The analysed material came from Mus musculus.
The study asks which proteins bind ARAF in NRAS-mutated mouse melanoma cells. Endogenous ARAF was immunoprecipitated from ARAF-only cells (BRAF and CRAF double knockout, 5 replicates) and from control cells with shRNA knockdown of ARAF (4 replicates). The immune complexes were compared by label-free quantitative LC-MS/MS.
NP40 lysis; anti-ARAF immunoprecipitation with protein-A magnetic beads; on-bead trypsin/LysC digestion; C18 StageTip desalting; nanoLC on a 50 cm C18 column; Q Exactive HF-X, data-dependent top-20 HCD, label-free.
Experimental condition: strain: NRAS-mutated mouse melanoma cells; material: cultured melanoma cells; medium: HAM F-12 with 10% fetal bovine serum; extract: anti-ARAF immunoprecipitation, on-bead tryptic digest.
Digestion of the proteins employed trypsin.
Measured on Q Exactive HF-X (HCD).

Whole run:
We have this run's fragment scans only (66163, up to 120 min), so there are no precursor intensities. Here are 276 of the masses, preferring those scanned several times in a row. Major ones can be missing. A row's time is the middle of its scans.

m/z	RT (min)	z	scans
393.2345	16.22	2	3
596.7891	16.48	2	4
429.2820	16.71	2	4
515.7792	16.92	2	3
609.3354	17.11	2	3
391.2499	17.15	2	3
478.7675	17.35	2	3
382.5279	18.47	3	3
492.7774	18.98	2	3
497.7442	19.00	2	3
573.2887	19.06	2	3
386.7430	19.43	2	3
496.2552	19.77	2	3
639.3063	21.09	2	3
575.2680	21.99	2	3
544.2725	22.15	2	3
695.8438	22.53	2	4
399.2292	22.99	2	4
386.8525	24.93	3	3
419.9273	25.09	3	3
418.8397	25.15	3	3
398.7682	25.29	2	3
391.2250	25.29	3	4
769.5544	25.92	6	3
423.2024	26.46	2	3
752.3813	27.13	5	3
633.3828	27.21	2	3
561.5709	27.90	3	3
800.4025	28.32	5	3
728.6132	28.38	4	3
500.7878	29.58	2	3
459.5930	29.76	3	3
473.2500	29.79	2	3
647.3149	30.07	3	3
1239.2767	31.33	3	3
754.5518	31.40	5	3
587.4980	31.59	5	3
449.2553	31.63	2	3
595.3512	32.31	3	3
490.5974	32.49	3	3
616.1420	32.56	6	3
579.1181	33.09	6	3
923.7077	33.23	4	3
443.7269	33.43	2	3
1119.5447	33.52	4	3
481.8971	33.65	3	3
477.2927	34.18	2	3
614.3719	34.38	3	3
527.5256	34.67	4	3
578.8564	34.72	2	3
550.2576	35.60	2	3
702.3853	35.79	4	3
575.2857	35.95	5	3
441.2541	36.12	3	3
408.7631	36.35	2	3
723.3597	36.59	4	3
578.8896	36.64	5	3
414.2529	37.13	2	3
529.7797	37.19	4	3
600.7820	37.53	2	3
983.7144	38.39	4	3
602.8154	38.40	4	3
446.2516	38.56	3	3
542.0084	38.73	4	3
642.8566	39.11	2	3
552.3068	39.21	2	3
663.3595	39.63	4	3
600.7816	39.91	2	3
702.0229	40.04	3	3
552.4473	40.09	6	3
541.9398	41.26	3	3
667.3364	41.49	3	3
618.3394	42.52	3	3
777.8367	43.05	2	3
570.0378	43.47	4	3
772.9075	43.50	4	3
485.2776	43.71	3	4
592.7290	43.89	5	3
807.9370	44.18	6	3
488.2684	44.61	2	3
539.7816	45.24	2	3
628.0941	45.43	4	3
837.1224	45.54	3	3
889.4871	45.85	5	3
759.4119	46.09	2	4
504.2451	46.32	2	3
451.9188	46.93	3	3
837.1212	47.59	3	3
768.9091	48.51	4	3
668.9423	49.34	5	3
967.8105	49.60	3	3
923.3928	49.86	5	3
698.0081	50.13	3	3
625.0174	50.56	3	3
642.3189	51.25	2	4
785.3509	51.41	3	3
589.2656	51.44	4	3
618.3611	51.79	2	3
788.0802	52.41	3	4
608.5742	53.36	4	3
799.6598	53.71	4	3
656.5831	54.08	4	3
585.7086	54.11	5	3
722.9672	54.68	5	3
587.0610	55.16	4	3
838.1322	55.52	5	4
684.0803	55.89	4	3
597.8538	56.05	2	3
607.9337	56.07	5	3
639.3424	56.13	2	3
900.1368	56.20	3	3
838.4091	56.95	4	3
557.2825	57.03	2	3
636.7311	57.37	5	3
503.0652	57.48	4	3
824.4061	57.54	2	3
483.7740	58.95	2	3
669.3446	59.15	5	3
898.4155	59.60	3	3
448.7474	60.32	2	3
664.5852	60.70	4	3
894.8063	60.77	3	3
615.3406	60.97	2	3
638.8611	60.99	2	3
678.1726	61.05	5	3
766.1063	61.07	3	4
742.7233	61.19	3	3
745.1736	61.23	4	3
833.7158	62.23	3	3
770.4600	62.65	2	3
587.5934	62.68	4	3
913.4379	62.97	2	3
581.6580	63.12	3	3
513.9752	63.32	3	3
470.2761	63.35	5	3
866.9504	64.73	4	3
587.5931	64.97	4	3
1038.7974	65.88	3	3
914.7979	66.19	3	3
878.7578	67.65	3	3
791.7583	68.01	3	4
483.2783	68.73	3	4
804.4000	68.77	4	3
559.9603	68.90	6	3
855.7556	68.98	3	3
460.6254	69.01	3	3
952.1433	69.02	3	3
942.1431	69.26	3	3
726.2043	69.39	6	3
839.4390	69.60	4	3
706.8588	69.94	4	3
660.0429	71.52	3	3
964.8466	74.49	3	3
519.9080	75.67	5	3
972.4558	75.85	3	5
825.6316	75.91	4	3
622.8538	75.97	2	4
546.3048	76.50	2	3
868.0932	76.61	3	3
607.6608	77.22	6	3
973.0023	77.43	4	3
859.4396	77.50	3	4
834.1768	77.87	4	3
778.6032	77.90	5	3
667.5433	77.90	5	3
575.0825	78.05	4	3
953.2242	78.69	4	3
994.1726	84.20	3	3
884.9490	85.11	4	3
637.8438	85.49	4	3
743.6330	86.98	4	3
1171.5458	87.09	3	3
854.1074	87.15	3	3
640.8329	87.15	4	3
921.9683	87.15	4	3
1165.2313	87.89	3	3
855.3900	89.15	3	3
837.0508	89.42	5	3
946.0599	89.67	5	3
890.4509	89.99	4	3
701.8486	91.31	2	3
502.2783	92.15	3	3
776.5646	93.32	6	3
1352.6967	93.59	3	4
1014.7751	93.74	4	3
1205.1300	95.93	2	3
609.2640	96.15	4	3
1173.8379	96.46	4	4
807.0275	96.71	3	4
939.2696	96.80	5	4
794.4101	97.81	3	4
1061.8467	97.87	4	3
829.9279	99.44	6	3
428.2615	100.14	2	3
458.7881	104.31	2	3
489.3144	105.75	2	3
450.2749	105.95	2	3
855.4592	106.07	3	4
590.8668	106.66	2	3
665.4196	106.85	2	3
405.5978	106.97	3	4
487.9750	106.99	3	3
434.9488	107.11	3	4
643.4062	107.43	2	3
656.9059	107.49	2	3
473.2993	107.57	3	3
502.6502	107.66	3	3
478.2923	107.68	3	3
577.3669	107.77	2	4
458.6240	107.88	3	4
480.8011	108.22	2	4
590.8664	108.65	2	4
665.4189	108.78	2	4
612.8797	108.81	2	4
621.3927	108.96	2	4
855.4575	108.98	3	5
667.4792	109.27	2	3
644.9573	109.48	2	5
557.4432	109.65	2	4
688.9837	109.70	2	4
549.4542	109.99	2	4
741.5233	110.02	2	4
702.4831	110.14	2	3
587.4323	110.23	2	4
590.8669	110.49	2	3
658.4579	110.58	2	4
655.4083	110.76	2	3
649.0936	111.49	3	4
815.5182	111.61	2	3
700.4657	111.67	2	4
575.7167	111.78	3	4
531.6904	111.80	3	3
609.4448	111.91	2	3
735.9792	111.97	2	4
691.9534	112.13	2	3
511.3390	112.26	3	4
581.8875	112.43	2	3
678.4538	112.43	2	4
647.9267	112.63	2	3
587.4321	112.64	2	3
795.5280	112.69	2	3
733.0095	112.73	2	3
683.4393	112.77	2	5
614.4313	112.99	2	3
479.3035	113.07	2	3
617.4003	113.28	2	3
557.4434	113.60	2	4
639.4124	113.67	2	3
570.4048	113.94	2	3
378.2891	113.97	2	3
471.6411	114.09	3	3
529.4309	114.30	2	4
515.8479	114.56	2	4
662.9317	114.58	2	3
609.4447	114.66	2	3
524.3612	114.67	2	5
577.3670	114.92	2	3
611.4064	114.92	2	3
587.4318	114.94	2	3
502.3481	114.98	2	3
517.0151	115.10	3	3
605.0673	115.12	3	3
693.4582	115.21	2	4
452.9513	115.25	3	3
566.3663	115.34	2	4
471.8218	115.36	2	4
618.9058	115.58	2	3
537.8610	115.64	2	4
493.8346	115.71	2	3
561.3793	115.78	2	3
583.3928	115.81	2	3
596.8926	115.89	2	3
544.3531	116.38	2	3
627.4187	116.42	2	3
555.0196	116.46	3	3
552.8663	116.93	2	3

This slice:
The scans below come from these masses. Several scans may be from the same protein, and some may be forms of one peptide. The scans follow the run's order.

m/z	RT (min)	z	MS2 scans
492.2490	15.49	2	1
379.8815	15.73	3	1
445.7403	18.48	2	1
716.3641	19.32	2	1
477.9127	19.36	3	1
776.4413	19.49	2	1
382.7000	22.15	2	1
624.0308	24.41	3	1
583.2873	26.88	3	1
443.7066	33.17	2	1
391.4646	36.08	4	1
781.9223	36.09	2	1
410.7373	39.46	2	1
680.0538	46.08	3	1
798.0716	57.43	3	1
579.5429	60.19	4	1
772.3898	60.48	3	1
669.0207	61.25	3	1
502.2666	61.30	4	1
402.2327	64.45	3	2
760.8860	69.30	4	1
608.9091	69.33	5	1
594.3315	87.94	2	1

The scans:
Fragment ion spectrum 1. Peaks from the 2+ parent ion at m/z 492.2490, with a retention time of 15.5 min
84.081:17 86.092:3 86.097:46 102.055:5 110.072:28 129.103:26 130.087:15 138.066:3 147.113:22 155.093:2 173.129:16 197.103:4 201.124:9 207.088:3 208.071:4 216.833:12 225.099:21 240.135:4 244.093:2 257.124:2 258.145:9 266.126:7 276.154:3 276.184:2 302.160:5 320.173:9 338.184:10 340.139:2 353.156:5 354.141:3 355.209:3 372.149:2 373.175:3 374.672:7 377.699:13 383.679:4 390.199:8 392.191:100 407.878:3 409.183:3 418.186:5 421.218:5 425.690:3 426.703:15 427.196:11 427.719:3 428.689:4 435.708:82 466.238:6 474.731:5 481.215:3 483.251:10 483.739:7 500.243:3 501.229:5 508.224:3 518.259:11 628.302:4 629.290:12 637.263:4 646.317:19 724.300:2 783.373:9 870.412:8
What each peak is:
y1	147.113
y2	276.154
y3	390.199
y4	518.259
y5	646.317
y6	783.373
y6^2	392.191
y7	870.412
y7^2	435.708
b2	201.124
b3	338.184
b4	466.238
y1-H2O	129.103
y1-NH3	130.087
y2-H2O	258.145
y3-NH3	373.175
y4-H2O	500.243
y4-NH3	501.229
y5-H2O	628.302
y5-NH3	629.290
y6-NH3^2	383.679
y7-H2O^2	426.703
y7-NH3^2	427.196
b3-H2O	320.173
a2	173.129
p-H2O^2	483.251
p-NH3^2	483.739
int SH-CO	197.103
int SH-H2O	207.088
int SH	225.099
int NE	244.093
int QQ	257.124
int HQ	266.126
int SHQ	353.156
int QNE-H2O	354.141
int QNE	372.149
int SHQQ	481.215
int HQQN	508.224
K-NH3 immonium	84.081
L/I immonium	86.097
E immonium	102.055
H immonium	110.072
Call: ISHQQNEK (very strong, 99%)
Protein: ATP-dependent RNA helicase DHX29 (Dhx29, Q6PGC1)

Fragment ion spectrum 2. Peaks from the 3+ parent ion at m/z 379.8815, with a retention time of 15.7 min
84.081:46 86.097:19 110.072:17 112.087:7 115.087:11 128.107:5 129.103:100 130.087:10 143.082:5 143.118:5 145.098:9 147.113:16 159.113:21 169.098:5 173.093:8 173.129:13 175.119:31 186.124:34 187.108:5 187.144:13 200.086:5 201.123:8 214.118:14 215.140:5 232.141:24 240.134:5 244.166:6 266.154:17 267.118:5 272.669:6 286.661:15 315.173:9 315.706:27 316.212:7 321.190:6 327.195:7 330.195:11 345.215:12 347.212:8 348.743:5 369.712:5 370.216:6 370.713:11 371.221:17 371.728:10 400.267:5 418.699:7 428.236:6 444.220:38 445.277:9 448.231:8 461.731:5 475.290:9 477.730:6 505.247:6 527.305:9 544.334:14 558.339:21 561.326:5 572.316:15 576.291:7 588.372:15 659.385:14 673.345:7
What each peak is:
y1	175.119
y4	448.231
y6	576.291
y7	673.345
y9-NH3^2	428.236
b5-H2O	544.334
b5-H2O^2	272.669
K-NH3 immonium	84.081
H immonium	110.072
R-NH3 immonium	112.087
Call: KHKAPGAAAMR (strong, 90%)
Protein: ATP-dependent RNA helicase DHX29 (Dhx29, Q6PGC1)

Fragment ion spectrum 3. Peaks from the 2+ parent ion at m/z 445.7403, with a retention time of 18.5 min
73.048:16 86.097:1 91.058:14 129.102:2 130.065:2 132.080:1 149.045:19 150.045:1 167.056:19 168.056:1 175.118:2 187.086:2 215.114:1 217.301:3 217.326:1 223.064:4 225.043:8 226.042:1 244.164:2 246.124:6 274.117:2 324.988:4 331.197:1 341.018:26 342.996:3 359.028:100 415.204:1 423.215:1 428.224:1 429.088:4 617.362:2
What each peak is:
y2	244.164
y3	331.197
y6	617.362
b2	274.117
y1-H2O	129.102
a2	246.124
Call: SWTGKSPK (strong, 90%)
Protein: ATP-dependent RNA helicase DHX29 (Dhx29, Q6PGC1)

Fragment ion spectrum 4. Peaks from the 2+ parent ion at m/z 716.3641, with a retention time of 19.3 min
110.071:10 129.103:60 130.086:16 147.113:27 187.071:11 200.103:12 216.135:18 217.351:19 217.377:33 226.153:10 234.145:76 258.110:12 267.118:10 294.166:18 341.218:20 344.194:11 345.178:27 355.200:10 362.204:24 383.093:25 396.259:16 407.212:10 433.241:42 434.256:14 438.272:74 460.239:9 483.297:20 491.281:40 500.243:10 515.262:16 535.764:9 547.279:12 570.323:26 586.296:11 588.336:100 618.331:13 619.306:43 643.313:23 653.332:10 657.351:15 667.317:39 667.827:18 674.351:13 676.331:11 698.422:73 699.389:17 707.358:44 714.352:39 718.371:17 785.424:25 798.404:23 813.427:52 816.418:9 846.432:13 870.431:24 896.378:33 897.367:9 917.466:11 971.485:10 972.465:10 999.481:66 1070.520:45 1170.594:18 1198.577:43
What each peak is:
y1	147.113
y2	234.145
y3	362.204
y4	433.241
y6	619.306
y7	718.371
y9	846.432
y10	917.466
b5	515.262
b6	586.296
b7	643.313
b8	714.352
b9	813.427
b9^2	407.212
b10	870.431
b11	999.481
b11^2	500.243
b12	1070.520
b12^2	535.764
b13	1198.577
y1-H2O	129.103
y1-NH3	130.086
y2-H2O	216.135
y3-H2O	344.194
y3-NH3	345.178
a9	785.424
a11	971.485
p-H2O^2	707.358
int GE	187.071
int AQ	200.103
int EAG	258.110
Call: ARSAEAGAVGEAQSK (very strong, 99%)
Protein: ATP-dependent RNA helicase DHX29 (Dhx29, Q6PGC1)

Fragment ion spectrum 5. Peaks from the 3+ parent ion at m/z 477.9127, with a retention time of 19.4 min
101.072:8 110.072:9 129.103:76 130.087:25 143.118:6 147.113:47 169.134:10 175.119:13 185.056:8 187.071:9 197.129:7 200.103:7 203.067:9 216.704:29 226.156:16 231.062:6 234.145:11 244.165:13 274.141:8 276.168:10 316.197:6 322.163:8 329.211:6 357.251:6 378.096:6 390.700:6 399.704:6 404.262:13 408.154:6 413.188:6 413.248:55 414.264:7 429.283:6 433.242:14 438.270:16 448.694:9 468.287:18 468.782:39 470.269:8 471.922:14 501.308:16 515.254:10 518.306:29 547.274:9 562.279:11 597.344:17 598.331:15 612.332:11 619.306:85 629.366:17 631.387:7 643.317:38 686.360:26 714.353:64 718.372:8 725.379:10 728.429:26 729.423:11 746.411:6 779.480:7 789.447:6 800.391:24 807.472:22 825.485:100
The same neutral mass as scan 4, in a different charge state and at about the same time. Shared peaks include scan 4's b5, b7, b8, y1, y2, y4, y6 and y7.
What each peak is:
y1	147.113
y2	234.145
y4	433.242
y5	562.279
y6	619.306
y7	718.372
b5	515.254
b7	643.317
b7^2	322.163
b8	714.353
y1-H2O	129.103
y1-NH3	130.087
a8	686.360
int AGA	200.103
Q immonium	101.072
Call: ARSAEAGAVGEAQSK (very strong, 99%)
Protein: ATP-dependent RNA helicase DHX29 (Dhx29, Q6PGC1)

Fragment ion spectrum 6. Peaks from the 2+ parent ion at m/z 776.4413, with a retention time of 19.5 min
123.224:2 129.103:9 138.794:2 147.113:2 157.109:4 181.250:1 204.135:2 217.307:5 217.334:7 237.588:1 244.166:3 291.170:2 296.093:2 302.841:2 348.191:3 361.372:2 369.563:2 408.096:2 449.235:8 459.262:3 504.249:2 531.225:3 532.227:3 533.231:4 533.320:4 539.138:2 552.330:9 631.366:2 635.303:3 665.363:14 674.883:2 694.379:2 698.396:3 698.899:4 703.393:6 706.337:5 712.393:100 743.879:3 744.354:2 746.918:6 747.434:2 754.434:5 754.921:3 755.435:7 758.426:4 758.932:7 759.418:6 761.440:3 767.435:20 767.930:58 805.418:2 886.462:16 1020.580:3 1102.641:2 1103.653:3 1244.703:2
What each peak is:
y1	147.113
y2	204.135
y3	291.170
y4	348.191
y5	449.235
y7	635.303
y8	706.337
y9	805.418
y14^2	698.396
b10	1103.653
b10^2	552.330
b12^2	631.366
b13^2	674.883
b14^2	703.393
y1-H2O	129.103
y10-H2O	886.462
b12-NH3	1244.703
b14-H2O^2	694.379
p-H2O^2	767.435
p-NH3^2	767.930
y14^2 13C	698.899
Call: RHRVVVVAGETGSGK (very strong, 99%)
Protein: ATP-dependent RNA helicase DHX29 (Dhx29, Q6PGC1)

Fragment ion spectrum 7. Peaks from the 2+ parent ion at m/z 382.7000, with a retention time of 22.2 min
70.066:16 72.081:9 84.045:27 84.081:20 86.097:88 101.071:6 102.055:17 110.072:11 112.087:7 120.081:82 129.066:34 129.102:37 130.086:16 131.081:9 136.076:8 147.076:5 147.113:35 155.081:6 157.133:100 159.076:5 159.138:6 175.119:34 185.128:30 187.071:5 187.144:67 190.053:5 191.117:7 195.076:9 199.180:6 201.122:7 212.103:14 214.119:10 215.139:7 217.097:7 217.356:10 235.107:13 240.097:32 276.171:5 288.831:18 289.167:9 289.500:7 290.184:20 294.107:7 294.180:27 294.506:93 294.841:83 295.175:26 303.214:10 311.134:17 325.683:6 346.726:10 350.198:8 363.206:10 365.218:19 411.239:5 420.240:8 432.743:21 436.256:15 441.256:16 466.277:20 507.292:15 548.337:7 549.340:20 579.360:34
What each peak is:
y1	147.113
y2	294.180
y3	365.218
y4	436.256
y5	507.292
y1-H2O	129.102
y1-NH3	130.086
y2-H2O	276.171
b2-H2O	240.097
b3-H2O	311.134
a1	102.055
int AAA	214.119
E-H2O immonium	84.045
K-NH3 immonium	84.081
Q immonium	101.071
F immonium	120.081
Call: EQAAAFK (very strong, 99%)
Protein: ATP-dependent RNA helicase DHX29 (Dhx29, Q6PGC1)

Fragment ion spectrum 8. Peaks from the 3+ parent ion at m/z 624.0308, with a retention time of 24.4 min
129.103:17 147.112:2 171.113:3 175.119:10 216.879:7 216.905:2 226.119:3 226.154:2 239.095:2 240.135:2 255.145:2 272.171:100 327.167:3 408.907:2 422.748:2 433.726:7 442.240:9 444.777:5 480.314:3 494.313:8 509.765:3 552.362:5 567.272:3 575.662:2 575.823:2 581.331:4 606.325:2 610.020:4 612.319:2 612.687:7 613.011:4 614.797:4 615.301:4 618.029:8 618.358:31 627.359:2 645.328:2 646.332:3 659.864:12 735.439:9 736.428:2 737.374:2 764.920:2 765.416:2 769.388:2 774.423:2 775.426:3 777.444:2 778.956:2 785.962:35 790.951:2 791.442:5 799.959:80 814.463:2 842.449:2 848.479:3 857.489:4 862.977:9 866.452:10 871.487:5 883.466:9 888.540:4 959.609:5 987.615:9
What each peak is:
y1	175.119
y2	272.171
y8	883.466
y8^2	442.240
y11^2	575.823
y13^2	659.864
y17^2	871.487
y17^3	581.331
b2	226.154
b5	552.362
b9	888.540
b9^2	444.777
b10	987.615
b10^2	494.313
b15^2	735.439
b16^2	799.959
b17^2	848.479
y2-NH3	255.145
y7-NH3	769.388
y8-NH3	866.452
y8-NH3^2	433.726
y15-NH3^2	764.920
y16-NH3^2	814.463
y17-NH3^2	862.977
b16-H2O^2	790.951
b16-NH3^2	791.442
a10	959.609
p-H2O^3	618.029
p-NH3^3	618.358
int VA	171.113
int APA	240.135
int PTGA	327.167
y15-NH3^2 13C	765.416
Call: KPVARPAPAVPTGAREPR (very strong, 99%)
Protein: ATP-dependent RNA helicase DHX29 (Dhx29, Q6PGC1)

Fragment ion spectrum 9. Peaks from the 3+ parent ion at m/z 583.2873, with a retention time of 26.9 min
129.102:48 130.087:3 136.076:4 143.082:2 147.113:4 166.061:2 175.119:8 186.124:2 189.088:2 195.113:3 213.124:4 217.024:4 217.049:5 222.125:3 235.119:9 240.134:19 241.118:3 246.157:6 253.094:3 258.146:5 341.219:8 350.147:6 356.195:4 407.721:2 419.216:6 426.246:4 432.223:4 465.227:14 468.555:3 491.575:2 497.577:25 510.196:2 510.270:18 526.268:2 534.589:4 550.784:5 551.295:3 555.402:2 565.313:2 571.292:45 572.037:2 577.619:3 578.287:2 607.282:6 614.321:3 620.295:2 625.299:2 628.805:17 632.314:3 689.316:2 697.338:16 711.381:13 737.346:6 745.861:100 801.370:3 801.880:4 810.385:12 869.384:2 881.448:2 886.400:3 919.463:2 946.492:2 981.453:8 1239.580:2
What each peak is:
y1	175.119
y2	246.157
y4	510.270
y5	625.299
y7	886.400
y9^2	571.292
y10^2	628.805
y11^2	697.338
y11^3	465.227
y12^2	745.861
y12^3	497.577
y13^2	810.385
b2	258.146
b5	607.282
y7-NH3	869.384
y10-NH3	1239.580
y10-NH3^2	620.295
y12-NH3^2	737.346
y13-H2O^2	801.370
y13-NH3^2	801.880
b2-H2O	240.134
b2-NH3	241.118
p-NH3^3	577.619
int PH	235.119
int HD	253.094
int PHD	350.147
Y immonium	136.076
Call: KEPHDVRNFDYTAR (very strong, 99%)
Protein: ATP-dependent RNA helicase DHX29 (Dhx29, Q6PGC1)

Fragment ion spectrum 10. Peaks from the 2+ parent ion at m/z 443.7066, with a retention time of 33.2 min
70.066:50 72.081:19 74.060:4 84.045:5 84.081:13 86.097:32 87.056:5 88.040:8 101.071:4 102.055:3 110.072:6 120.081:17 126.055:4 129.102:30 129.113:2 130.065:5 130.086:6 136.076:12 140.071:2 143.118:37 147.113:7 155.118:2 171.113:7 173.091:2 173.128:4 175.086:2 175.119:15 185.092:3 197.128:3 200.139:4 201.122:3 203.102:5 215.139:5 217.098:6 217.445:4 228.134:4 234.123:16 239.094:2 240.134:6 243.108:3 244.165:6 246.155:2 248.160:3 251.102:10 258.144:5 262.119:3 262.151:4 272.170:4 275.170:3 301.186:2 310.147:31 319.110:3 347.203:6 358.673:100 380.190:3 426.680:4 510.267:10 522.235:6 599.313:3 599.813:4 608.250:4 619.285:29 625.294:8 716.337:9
Compared with scan 9, the neutral mass is about 861.44 Da lighter. Recurring here: that scan's y1, y2, y4 and y5.
What each peak is:
y1	175.119
y2	246.155
y3	347.203
y4	510.267
y5	625.294
b2	262.119
a1	87.056
a2	234.123
T immonium	74.060
D immonium	88.040
F immonium	120.081
R immonium	129.113
Y immonium	136.076
Call: NFDYTAR (strong, 90%)
Protein: ATP-dependent RNA helicase DHX29 (Dhx29, Q6PGC1)

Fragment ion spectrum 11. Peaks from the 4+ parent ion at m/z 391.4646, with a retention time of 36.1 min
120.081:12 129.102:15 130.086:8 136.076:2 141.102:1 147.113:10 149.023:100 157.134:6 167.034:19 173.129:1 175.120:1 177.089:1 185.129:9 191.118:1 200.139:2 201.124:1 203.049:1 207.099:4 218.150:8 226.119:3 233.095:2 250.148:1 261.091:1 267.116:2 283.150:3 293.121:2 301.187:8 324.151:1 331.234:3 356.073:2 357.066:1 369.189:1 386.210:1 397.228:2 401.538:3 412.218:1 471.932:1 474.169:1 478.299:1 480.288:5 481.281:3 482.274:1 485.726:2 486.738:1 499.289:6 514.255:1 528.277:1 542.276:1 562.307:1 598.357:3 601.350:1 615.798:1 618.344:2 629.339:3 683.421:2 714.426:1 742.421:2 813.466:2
What each peak is:
y1	147.113
y2	218.150
y3	331.234
y4	478.299
y8^2	480.288
b2	261.091
b8^2	486.738
y1-H2O	129.102
y1-NH3	130.086
y2-H2O	200.139
y2-NH3	201.124
a2	233.095
F immonium	120.081
Call: METNKPRDLFIAK (very strong, 99%)
Protein: ATP-dependent RNA helicase DHX29 (Dhx29, Q6PGC1)

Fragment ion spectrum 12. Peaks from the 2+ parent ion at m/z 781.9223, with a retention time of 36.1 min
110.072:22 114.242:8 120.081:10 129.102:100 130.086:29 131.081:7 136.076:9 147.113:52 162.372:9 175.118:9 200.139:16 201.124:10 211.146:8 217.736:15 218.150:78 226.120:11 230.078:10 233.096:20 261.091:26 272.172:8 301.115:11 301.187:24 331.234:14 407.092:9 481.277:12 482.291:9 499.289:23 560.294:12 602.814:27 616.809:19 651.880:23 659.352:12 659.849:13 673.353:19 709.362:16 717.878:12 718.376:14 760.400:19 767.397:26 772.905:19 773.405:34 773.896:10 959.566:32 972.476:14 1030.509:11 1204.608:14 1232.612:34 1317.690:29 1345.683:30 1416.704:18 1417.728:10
Same neutral mass as scan 11, at another charge and at about the same time. The peaks in common include scan 11's b2, y1, y2 and y3.
What each peak is:
y1	147.113
y2	218.150
y3	331.234
y8	959.566
y11^2	651.880
b2	261.091
b10	1232.612
b10^2	616.809
b11	1345.683
b11^2	673.353
y1-H2O	129.102
y1-NH3	130.086
y2-H2O	200.139
y2-NH3	201.124
a2	233.096
a10	1204.608
p-NH3^2	773.405
F immonium	120.081
Call: METNKPRDLFIAK (very strong, 99%)
Protein: ATP-dependent RNA helicase DHX29 (Dhx29, Q6PGC1)

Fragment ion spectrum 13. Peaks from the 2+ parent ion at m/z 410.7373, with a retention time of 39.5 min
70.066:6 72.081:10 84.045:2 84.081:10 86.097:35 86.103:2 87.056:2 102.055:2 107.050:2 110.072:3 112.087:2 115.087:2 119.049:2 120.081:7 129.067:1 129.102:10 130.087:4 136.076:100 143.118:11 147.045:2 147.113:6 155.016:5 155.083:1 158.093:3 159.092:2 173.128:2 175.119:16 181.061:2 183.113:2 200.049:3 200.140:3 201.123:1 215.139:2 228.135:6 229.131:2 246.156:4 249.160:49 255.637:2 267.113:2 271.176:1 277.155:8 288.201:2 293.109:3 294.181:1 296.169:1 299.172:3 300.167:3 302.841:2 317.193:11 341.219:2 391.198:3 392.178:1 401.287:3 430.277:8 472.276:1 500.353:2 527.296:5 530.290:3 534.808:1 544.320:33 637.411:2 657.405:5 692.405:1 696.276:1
What each peak is:
y1	175.119
y2	246.156
y3	317.193
y4	430.277
y5	544.320
y6	657.405
b2	277.155
b3	391.198
y1-NH3	158.093
y2-NH3	229.131
y3-NH3	300.167
y5-NH3	527.296
a2	249.160
int LN-CO	200.140
int LN	228.135
int NLA	299.172
int LNL	341.219
L/I immonium	86.097
N immonium	87.056
R-NH3 immonium	112.087
Y immonium	136.076
Call: YLNLAAR (very strong, 99%)
Protein: ATP-dependent RNA helicase DHX29 (Dhx29, Q6PGC1)

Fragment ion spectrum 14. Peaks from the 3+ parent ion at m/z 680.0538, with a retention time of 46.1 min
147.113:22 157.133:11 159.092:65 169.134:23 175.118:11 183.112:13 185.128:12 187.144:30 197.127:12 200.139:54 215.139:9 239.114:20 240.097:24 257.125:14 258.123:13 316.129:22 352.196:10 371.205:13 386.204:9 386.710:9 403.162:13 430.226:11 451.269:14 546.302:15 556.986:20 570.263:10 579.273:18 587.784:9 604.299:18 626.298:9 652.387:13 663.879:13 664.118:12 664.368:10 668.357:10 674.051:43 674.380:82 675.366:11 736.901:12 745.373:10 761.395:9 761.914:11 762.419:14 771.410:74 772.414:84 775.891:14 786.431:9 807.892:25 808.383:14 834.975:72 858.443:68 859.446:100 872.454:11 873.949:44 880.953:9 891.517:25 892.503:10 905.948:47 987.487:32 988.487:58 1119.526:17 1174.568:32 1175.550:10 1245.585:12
What each peak is:
y1	147.113
y14^2	834.975
y14^3	556.986
y15^2	891.517
b2	257.125
b2-H2O	239.114
b2-NH3	240.097
b3-H2O	352.196
p-H2O^3	674.051
p-NH3^3	674.380
Call: QQLPVFKHRDSIVETLK (strong, 90%)
Protein: ATP-dependent RNA helicase DHX29 (Dhx29, Q6PGC1)

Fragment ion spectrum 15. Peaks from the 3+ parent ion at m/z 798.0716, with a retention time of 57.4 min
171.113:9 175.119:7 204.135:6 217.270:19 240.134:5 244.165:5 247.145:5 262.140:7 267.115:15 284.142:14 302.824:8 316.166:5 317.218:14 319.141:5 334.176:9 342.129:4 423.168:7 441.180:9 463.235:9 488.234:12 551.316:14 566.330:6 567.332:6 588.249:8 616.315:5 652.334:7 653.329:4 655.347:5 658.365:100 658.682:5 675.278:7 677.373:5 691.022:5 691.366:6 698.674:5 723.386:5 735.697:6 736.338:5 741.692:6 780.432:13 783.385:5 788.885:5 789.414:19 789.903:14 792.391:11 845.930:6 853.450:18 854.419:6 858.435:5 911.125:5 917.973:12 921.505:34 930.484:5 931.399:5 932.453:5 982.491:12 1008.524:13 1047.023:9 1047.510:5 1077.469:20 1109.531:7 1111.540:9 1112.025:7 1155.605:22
What each peak is:
y1	175.119
y11^2	658.365
y13^2	789.414
y14^2	853.450
y15^2	917.973
y16^2	982.491
y17^2	1047.023
y18^2	1111.540
b2	171.113
b9	1077.469
b19^2	1109.531
p-NH3^3	792.391
Call: GLEEEEKFDPNQRYLNLAAR (strong, 90%)
Protein: ATP-dependent RNA helicase DHX29 (Dhx29, Q6PGC1)

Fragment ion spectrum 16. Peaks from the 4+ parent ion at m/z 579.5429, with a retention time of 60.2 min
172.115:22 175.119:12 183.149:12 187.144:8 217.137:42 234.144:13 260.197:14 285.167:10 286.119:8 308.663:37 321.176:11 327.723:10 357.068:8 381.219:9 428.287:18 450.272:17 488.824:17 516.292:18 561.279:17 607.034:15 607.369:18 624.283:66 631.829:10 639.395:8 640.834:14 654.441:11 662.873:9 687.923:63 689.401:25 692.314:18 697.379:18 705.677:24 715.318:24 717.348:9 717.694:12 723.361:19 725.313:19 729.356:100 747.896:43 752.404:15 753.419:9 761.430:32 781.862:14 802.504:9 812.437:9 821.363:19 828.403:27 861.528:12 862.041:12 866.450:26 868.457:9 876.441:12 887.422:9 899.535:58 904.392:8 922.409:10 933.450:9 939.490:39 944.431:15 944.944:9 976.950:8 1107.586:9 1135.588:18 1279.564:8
What each peak is:
y2	260.197
y4	428.287
y6	689.401
y8	899.535
y8^2	450.272
y11^2	640.834
y12^2	697.379
y13^2	747.896
y18^3	723.361
b4	561.279
b5	692.314
b6	821.363
b7	922.409
b10	1279.564
b14^2	887.422
b15^2	944.431
y11-H2O^2	631.829
b7-H2O	904.392
Call: FQREMETLEDHPIFNPAIK (very strong, 99%)
Protein: ATP-dependent RNA helicase DHX29 (Dhx29, Q6PGC1)

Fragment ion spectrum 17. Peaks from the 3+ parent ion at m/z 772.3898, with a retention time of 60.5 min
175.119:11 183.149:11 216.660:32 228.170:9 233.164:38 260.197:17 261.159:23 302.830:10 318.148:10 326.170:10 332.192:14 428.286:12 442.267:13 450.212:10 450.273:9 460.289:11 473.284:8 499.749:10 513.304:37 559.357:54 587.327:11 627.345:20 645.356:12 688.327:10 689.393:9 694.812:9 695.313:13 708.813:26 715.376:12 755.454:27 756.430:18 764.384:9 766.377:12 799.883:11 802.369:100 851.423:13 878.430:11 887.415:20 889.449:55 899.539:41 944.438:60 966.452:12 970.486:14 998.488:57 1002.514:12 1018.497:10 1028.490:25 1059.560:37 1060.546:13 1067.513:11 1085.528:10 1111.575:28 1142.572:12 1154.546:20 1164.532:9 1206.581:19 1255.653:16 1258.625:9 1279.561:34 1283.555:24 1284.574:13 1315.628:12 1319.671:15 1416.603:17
Same neutral mass as scan 16, in a different charge state and at about the same time. The peaks in common include that scan's b10, b14^2, b15^2, y2, y4, y6, y8 and y8^2.
What each peak is:
y2	260.197
y4	428.286
y6	689.393
y8	899.539
y8^2	450.273
b9	1164.532
b10	1279.561
b11	1416.603
b11^2	708.813
b14^2	887.415
b15^2	944.438
b17^2	1028.490
p-H2O^3	766.377
Call: FQREMETLEDHPIFNPAIK (strong, 90%)
Protein: ATP-dependent RNA helicase DHX29 (Dhx29, Q6PGC1)

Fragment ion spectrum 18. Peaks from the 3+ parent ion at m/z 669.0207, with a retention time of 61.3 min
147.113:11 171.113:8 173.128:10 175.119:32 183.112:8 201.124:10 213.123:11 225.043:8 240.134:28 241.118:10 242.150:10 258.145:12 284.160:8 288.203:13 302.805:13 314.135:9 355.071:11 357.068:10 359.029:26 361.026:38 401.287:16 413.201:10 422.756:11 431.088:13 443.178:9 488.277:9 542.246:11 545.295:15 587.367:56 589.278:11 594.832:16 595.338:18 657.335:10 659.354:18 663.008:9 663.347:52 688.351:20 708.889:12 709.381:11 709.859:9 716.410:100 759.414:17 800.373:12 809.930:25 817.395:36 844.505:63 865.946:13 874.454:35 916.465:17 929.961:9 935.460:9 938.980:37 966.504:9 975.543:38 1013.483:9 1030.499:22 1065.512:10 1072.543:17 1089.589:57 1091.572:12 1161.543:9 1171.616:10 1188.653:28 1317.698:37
What each peak is:
y1	175.119
y2	288.203
y3	401.287
y4	587.367
y5	716.410
y6	844.505
y6^2	422.756
y7	975.543
y7^2	488.277
y8	1089.589
y8^2	545.295
y9	1188.653
y9^2	594.832
y10	1317.698
y10^2	659.354
y11^2	708.889
y12^2	759.414
y13^2	809.930
y14^2	874.454
y15^2	938.980
b2	258.145
b5	589.278
b6	688.351
b7	817.395
b8	916.465
b9	1030.499
b10	1161.543
y14-NH3^2	865.946
b2-H2O	240.134
b2-NH3	241.118
b7-NH3	800.373
b9-NH3	1013.483
p-H2O^3	663.008
p-NH3^3	663.347
int TV-CO	173.128
int TV-H2O	183.112
int TV	201.124
y9^2 13C	595.338
Call: KEETTVEVNMKEWILR (very strong, 99%)
Protein: ATP-dependent RNA helicase DHX29 (Dhx29, Q6PGC1)

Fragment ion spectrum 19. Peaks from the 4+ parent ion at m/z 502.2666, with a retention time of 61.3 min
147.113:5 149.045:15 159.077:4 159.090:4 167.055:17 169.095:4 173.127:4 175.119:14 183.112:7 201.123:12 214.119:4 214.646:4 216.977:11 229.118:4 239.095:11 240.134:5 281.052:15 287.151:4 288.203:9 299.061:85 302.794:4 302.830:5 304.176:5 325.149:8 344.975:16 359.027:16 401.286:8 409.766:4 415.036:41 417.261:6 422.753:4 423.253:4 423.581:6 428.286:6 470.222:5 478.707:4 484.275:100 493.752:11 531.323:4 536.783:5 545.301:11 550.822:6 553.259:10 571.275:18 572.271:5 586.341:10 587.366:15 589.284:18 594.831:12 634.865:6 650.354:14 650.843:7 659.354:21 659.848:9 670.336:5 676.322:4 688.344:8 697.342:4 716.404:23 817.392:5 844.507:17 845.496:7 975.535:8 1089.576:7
What each peak is:
y1	175.119
y2	288.203
y3	401.286
y4	587.366
y5	716.404
y6	844.507
y6^2	422.753
y7	975.535
y8	1089.576
y8^2	545.301
y9^2	594.831
y10^2	659.354
b5	589.284
b6	688.344
b7	817.392
y8-NH3^2	536.783
y10-H2O^2	650.354
y10-NH3^2	650.843
b2-H2O	240.134
b4-H2O	470.222
b5-H2O	571.275
b6-H2O	670.336
b10-H2O^2	572.271
W immonium	159.090
y6^2 13C	423.253
Call: KEETTVEVNMKEWILR with an M+1 precursor (very strong, 99%)
Protein: ATP-dependent RNA helicase DHX29 (Dhx29, Q6PGC1)

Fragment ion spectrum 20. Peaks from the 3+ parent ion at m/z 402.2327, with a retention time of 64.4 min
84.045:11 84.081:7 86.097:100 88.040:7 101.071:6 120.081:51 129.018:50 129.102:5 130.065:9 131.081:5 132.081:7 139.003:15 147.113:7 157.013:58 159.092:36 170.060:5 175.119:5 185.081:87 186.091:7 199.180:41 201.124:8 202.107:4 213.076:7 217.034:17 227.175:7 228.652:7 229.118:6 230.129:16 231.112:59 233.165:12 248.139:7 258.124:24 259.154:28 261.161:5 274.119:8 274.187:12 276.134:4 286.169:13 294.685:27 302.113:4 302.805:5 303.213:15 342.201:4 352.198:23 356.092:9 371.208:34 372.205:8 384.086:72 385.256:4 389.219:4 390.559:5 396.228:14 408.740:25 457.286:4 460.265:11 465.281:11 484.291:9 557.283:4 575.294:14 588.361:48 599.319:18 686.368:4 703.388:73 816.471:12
What each peak is:
y1	147.113
y2	303.213
y4	588.361
y4^2	294.685
y5	703.388
y5^2	352.198
y6	816.471
y6^2	408.740
y7^2	465.281
b2	276.134
b3	389.219
y1-H2O	129.102
y3-NH3	385.256
y4-NH3^2	286.169
y5-NH3	686.368
b2-H2O	258.124
b3-H2O	371.208
b4-H2O	484.291
b5-H2O	599.319
a1	101.071
a2	248.139
p-H2O^3	396.228
int LI-CO	199.180
int ID-CO	201.124
int LI	227.175
int ID	229.118
int FL-CO	233.165
int FL	261.161
int DW-CO	274.119
int DW	302.113
int LID	342.201
int DWVR	557.283
Q-NH3 immonium	84.045
K-NH3 immonium	84.081
L/I immonium	86.097
D immonium	88.040
F immonium	120.081
W immonium	159.092
Call: QFLIDWVRK (very strong, 99%)
Protein: ATP-dependent RNA helicase DHX29 (Dhx29, Q6PGC1)

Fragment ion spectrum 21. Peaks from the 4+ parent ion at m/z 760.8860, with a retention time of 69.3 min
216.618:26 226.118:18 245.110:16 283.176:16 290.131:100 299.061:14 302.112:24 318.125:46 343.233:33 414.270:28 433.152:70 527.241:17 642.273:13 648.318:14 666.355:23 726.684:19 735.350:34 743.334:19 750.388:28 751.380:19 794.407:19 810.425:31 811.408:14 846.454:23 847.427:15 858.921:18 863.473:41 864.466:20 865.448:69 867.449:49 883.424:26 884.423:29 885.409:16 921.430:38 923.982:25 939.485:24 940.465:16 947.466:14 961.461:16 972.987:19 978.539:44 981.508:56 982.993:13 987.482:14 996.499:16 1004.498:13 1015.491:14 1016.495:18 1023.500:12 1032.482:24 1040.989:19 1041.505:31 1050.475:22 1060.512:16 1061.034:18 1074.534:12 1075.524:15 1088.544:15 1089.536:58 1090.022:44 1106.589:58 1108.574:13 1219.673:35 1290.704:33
What each peak is:
y5	648.318
y6	735.350
y7	921.430
y8	1050.475
y17^2	1089.536
y17^3	726.684
b7	750.388
b8	863.473
b15^2	846.454
b16^2	939.485
Call: GQSVHQLLPPTYRDVWLEWSDEEKK (strong, 90%)
Protein: ATP-dependent RNA helicase DHX29 (Dhx29, Q6PGC1)

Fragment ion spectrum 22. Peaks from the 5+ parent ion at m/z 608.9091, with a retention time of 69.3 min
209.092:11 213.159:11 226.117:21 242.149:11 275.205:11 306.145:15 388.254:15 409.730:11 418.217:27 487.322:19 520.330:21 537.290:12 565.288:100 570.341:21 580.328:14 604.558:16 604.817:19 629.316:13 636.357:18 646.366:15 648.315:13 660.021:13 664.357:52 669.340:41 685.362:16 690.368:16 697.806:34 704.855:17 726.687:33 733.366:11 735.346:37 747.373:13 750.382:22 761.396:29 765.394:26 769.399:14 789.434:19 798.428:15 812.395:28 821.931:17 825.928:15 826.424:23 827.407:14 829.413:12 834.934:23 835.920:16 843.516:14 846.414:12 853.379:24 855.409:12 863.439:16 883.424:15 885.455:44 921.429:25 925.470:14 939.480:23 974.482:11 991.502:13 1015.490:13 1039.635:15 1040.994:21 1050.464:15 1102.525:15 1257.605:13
Same neutral mass as scan 21, at another charge and at about the same time. Recurring here: scan 21's b7, b16^2, y5, y6, y7, y8 and y17^3.
What each peak is:
y2	275.205
y5	648.315
y6	735.346
y7	921.429
y8	1050.464
y16^2	1040.994
y17^3	726.687
b7	750.382
b16^2	939.480
b17^3	664.357
b19^3	769.399
b7-NH3	733.366
Call: GQSVHQLLPPTYRDVWLEWSDEEKK (strong, 90%)
Protein: ATP-dependent RNA helicase DHX29 (Dhx29, Q6PGC1)

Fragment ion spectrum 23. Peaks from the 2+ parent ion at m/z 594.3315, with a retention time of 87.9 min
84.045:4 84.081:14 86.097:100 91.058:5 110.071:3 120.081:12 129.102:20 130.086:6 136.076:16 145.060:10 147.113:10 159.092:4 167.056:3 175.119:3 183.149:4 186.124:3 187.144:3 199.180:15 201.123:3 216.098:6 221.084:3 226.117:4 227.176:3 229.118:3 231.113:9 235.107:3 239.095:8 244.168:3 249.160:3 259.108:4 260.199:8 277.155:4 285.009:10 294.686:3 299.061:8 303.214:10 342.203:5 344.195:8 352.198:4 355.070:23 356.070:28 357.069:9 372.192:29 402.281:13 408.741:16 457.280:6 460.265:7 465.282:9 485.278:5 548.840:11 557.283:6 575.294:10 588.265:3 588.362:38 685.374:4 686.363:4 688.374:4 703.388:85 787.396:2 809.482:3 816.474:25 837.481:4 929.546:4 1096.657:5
Against scan 20, the neutral mass is about 17.03 Da lighter. Shared peaks include scan 20's y2, y4, y4^2, y5, y5^2, y6, y6^2 and y7^2. Shifted by that mass: that scan's b2 to 259.108, b3 to 372.192.
What each peak is:
y1	147.113
y2	303.214
y3	402.281
y4	588.362
y4^2	294.686
y5	703.388
y5^2	352.198
y6	816.474
y6^2	408.741
y7^2	465.282
b2	259.108
b3	372.192
b4	485.278
y1-H2O	129.102
y1-NH3	130.086
y5-H2O	685.374
y5-NH3	686.363
a1	84.045
a2	231.113
a3	344.195
a4	457.280
int LI-CO	199.180
int ID-CO	201.123
int LI	227.176
int ID	229.118
int LID	342.203
int DWVR	557.283
K-NH3 immonium	84.081
L/I immonium	86.097
F immonium	120.081
W immonium	159.092
Call: (-17.03)-QFLIDWVRK (very strong, 99%)
Protein: ATP-dependent RNA helicase DHX29 (Dhx29, Q6PGC1)

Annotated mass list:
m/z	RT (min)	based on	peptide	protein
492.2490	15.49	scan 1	ISHQQNEK	Dhx29
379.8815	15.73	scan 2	KHKAPGAAAMR	Dhx29
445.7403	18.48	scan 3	SWTGKSPK	Dhx29
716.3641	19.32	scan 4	ARSAEAGAVGEAQSK	Dhx29
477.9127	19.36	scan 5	ARSAEAGAVGEAQSK	Dhx29
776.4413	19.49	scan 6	RHRVVVVAGETGSGK	Dhx29
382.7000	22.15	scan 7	EQAAAFK	Dhx29
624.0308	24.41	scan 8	KPVARPAPAVPTGAREPR	Dhx29
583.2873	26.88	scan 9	KEPHDVRNFDYTAR	Dhx29
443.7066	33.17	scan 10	NFDYTAR	Dhx29
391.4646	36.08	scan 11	METNKPRDLFIAK	Dhx29
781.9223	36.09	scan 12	METNKPRDLFIAK	Dhx29
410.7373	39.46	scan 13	YLNLAAR	Dhx29
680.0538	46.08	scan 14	QQLPVFKHRDSIVETLK	Dhx29
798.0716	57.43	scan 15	GLEEEEKFDPNQRYLNLAAR	Dhx29
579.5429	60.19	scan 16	FQREMETLEDHPIFNPAIK	Dhx29
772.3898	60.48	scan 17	FQREMETLEDHPIFNPAIK	Dhx29
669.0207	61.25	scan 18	KEETTVEVNMKEWILR	Dhx29
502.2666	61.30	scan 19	KEETTVEVNMKEWILR with an M+1 precursor	Dhx29
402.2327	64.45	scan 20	QFLIDWVRK	Dhx29
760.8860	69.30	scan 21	GQSVHQLLPPTYRDVWLEWSDEEKK	Dhx29
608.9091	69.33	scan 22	GQSVHQLLPPTYRDVWLEWSDEEKK	Dhx29
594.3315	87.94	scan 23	(-17.03)-QFLIDWVRK	Dhx29

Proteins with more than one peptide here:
- Scans 1, 2, 3, 4, 5, 6, 7, 8, 9, 10, 11, 12, 13, 14, 15, 16, 17, 18, 19, 20, 21, 22 and 23: 17 peptides of ATP-dependent RNA helicase DHX29 (Dhx29, Q6PGC1). These scans cover residues 7-17, 25-57, 218-233, 249-268, 274-280, 298-324, 357-387, 449-473, 480-492 and 569-600 of its 1365 residues.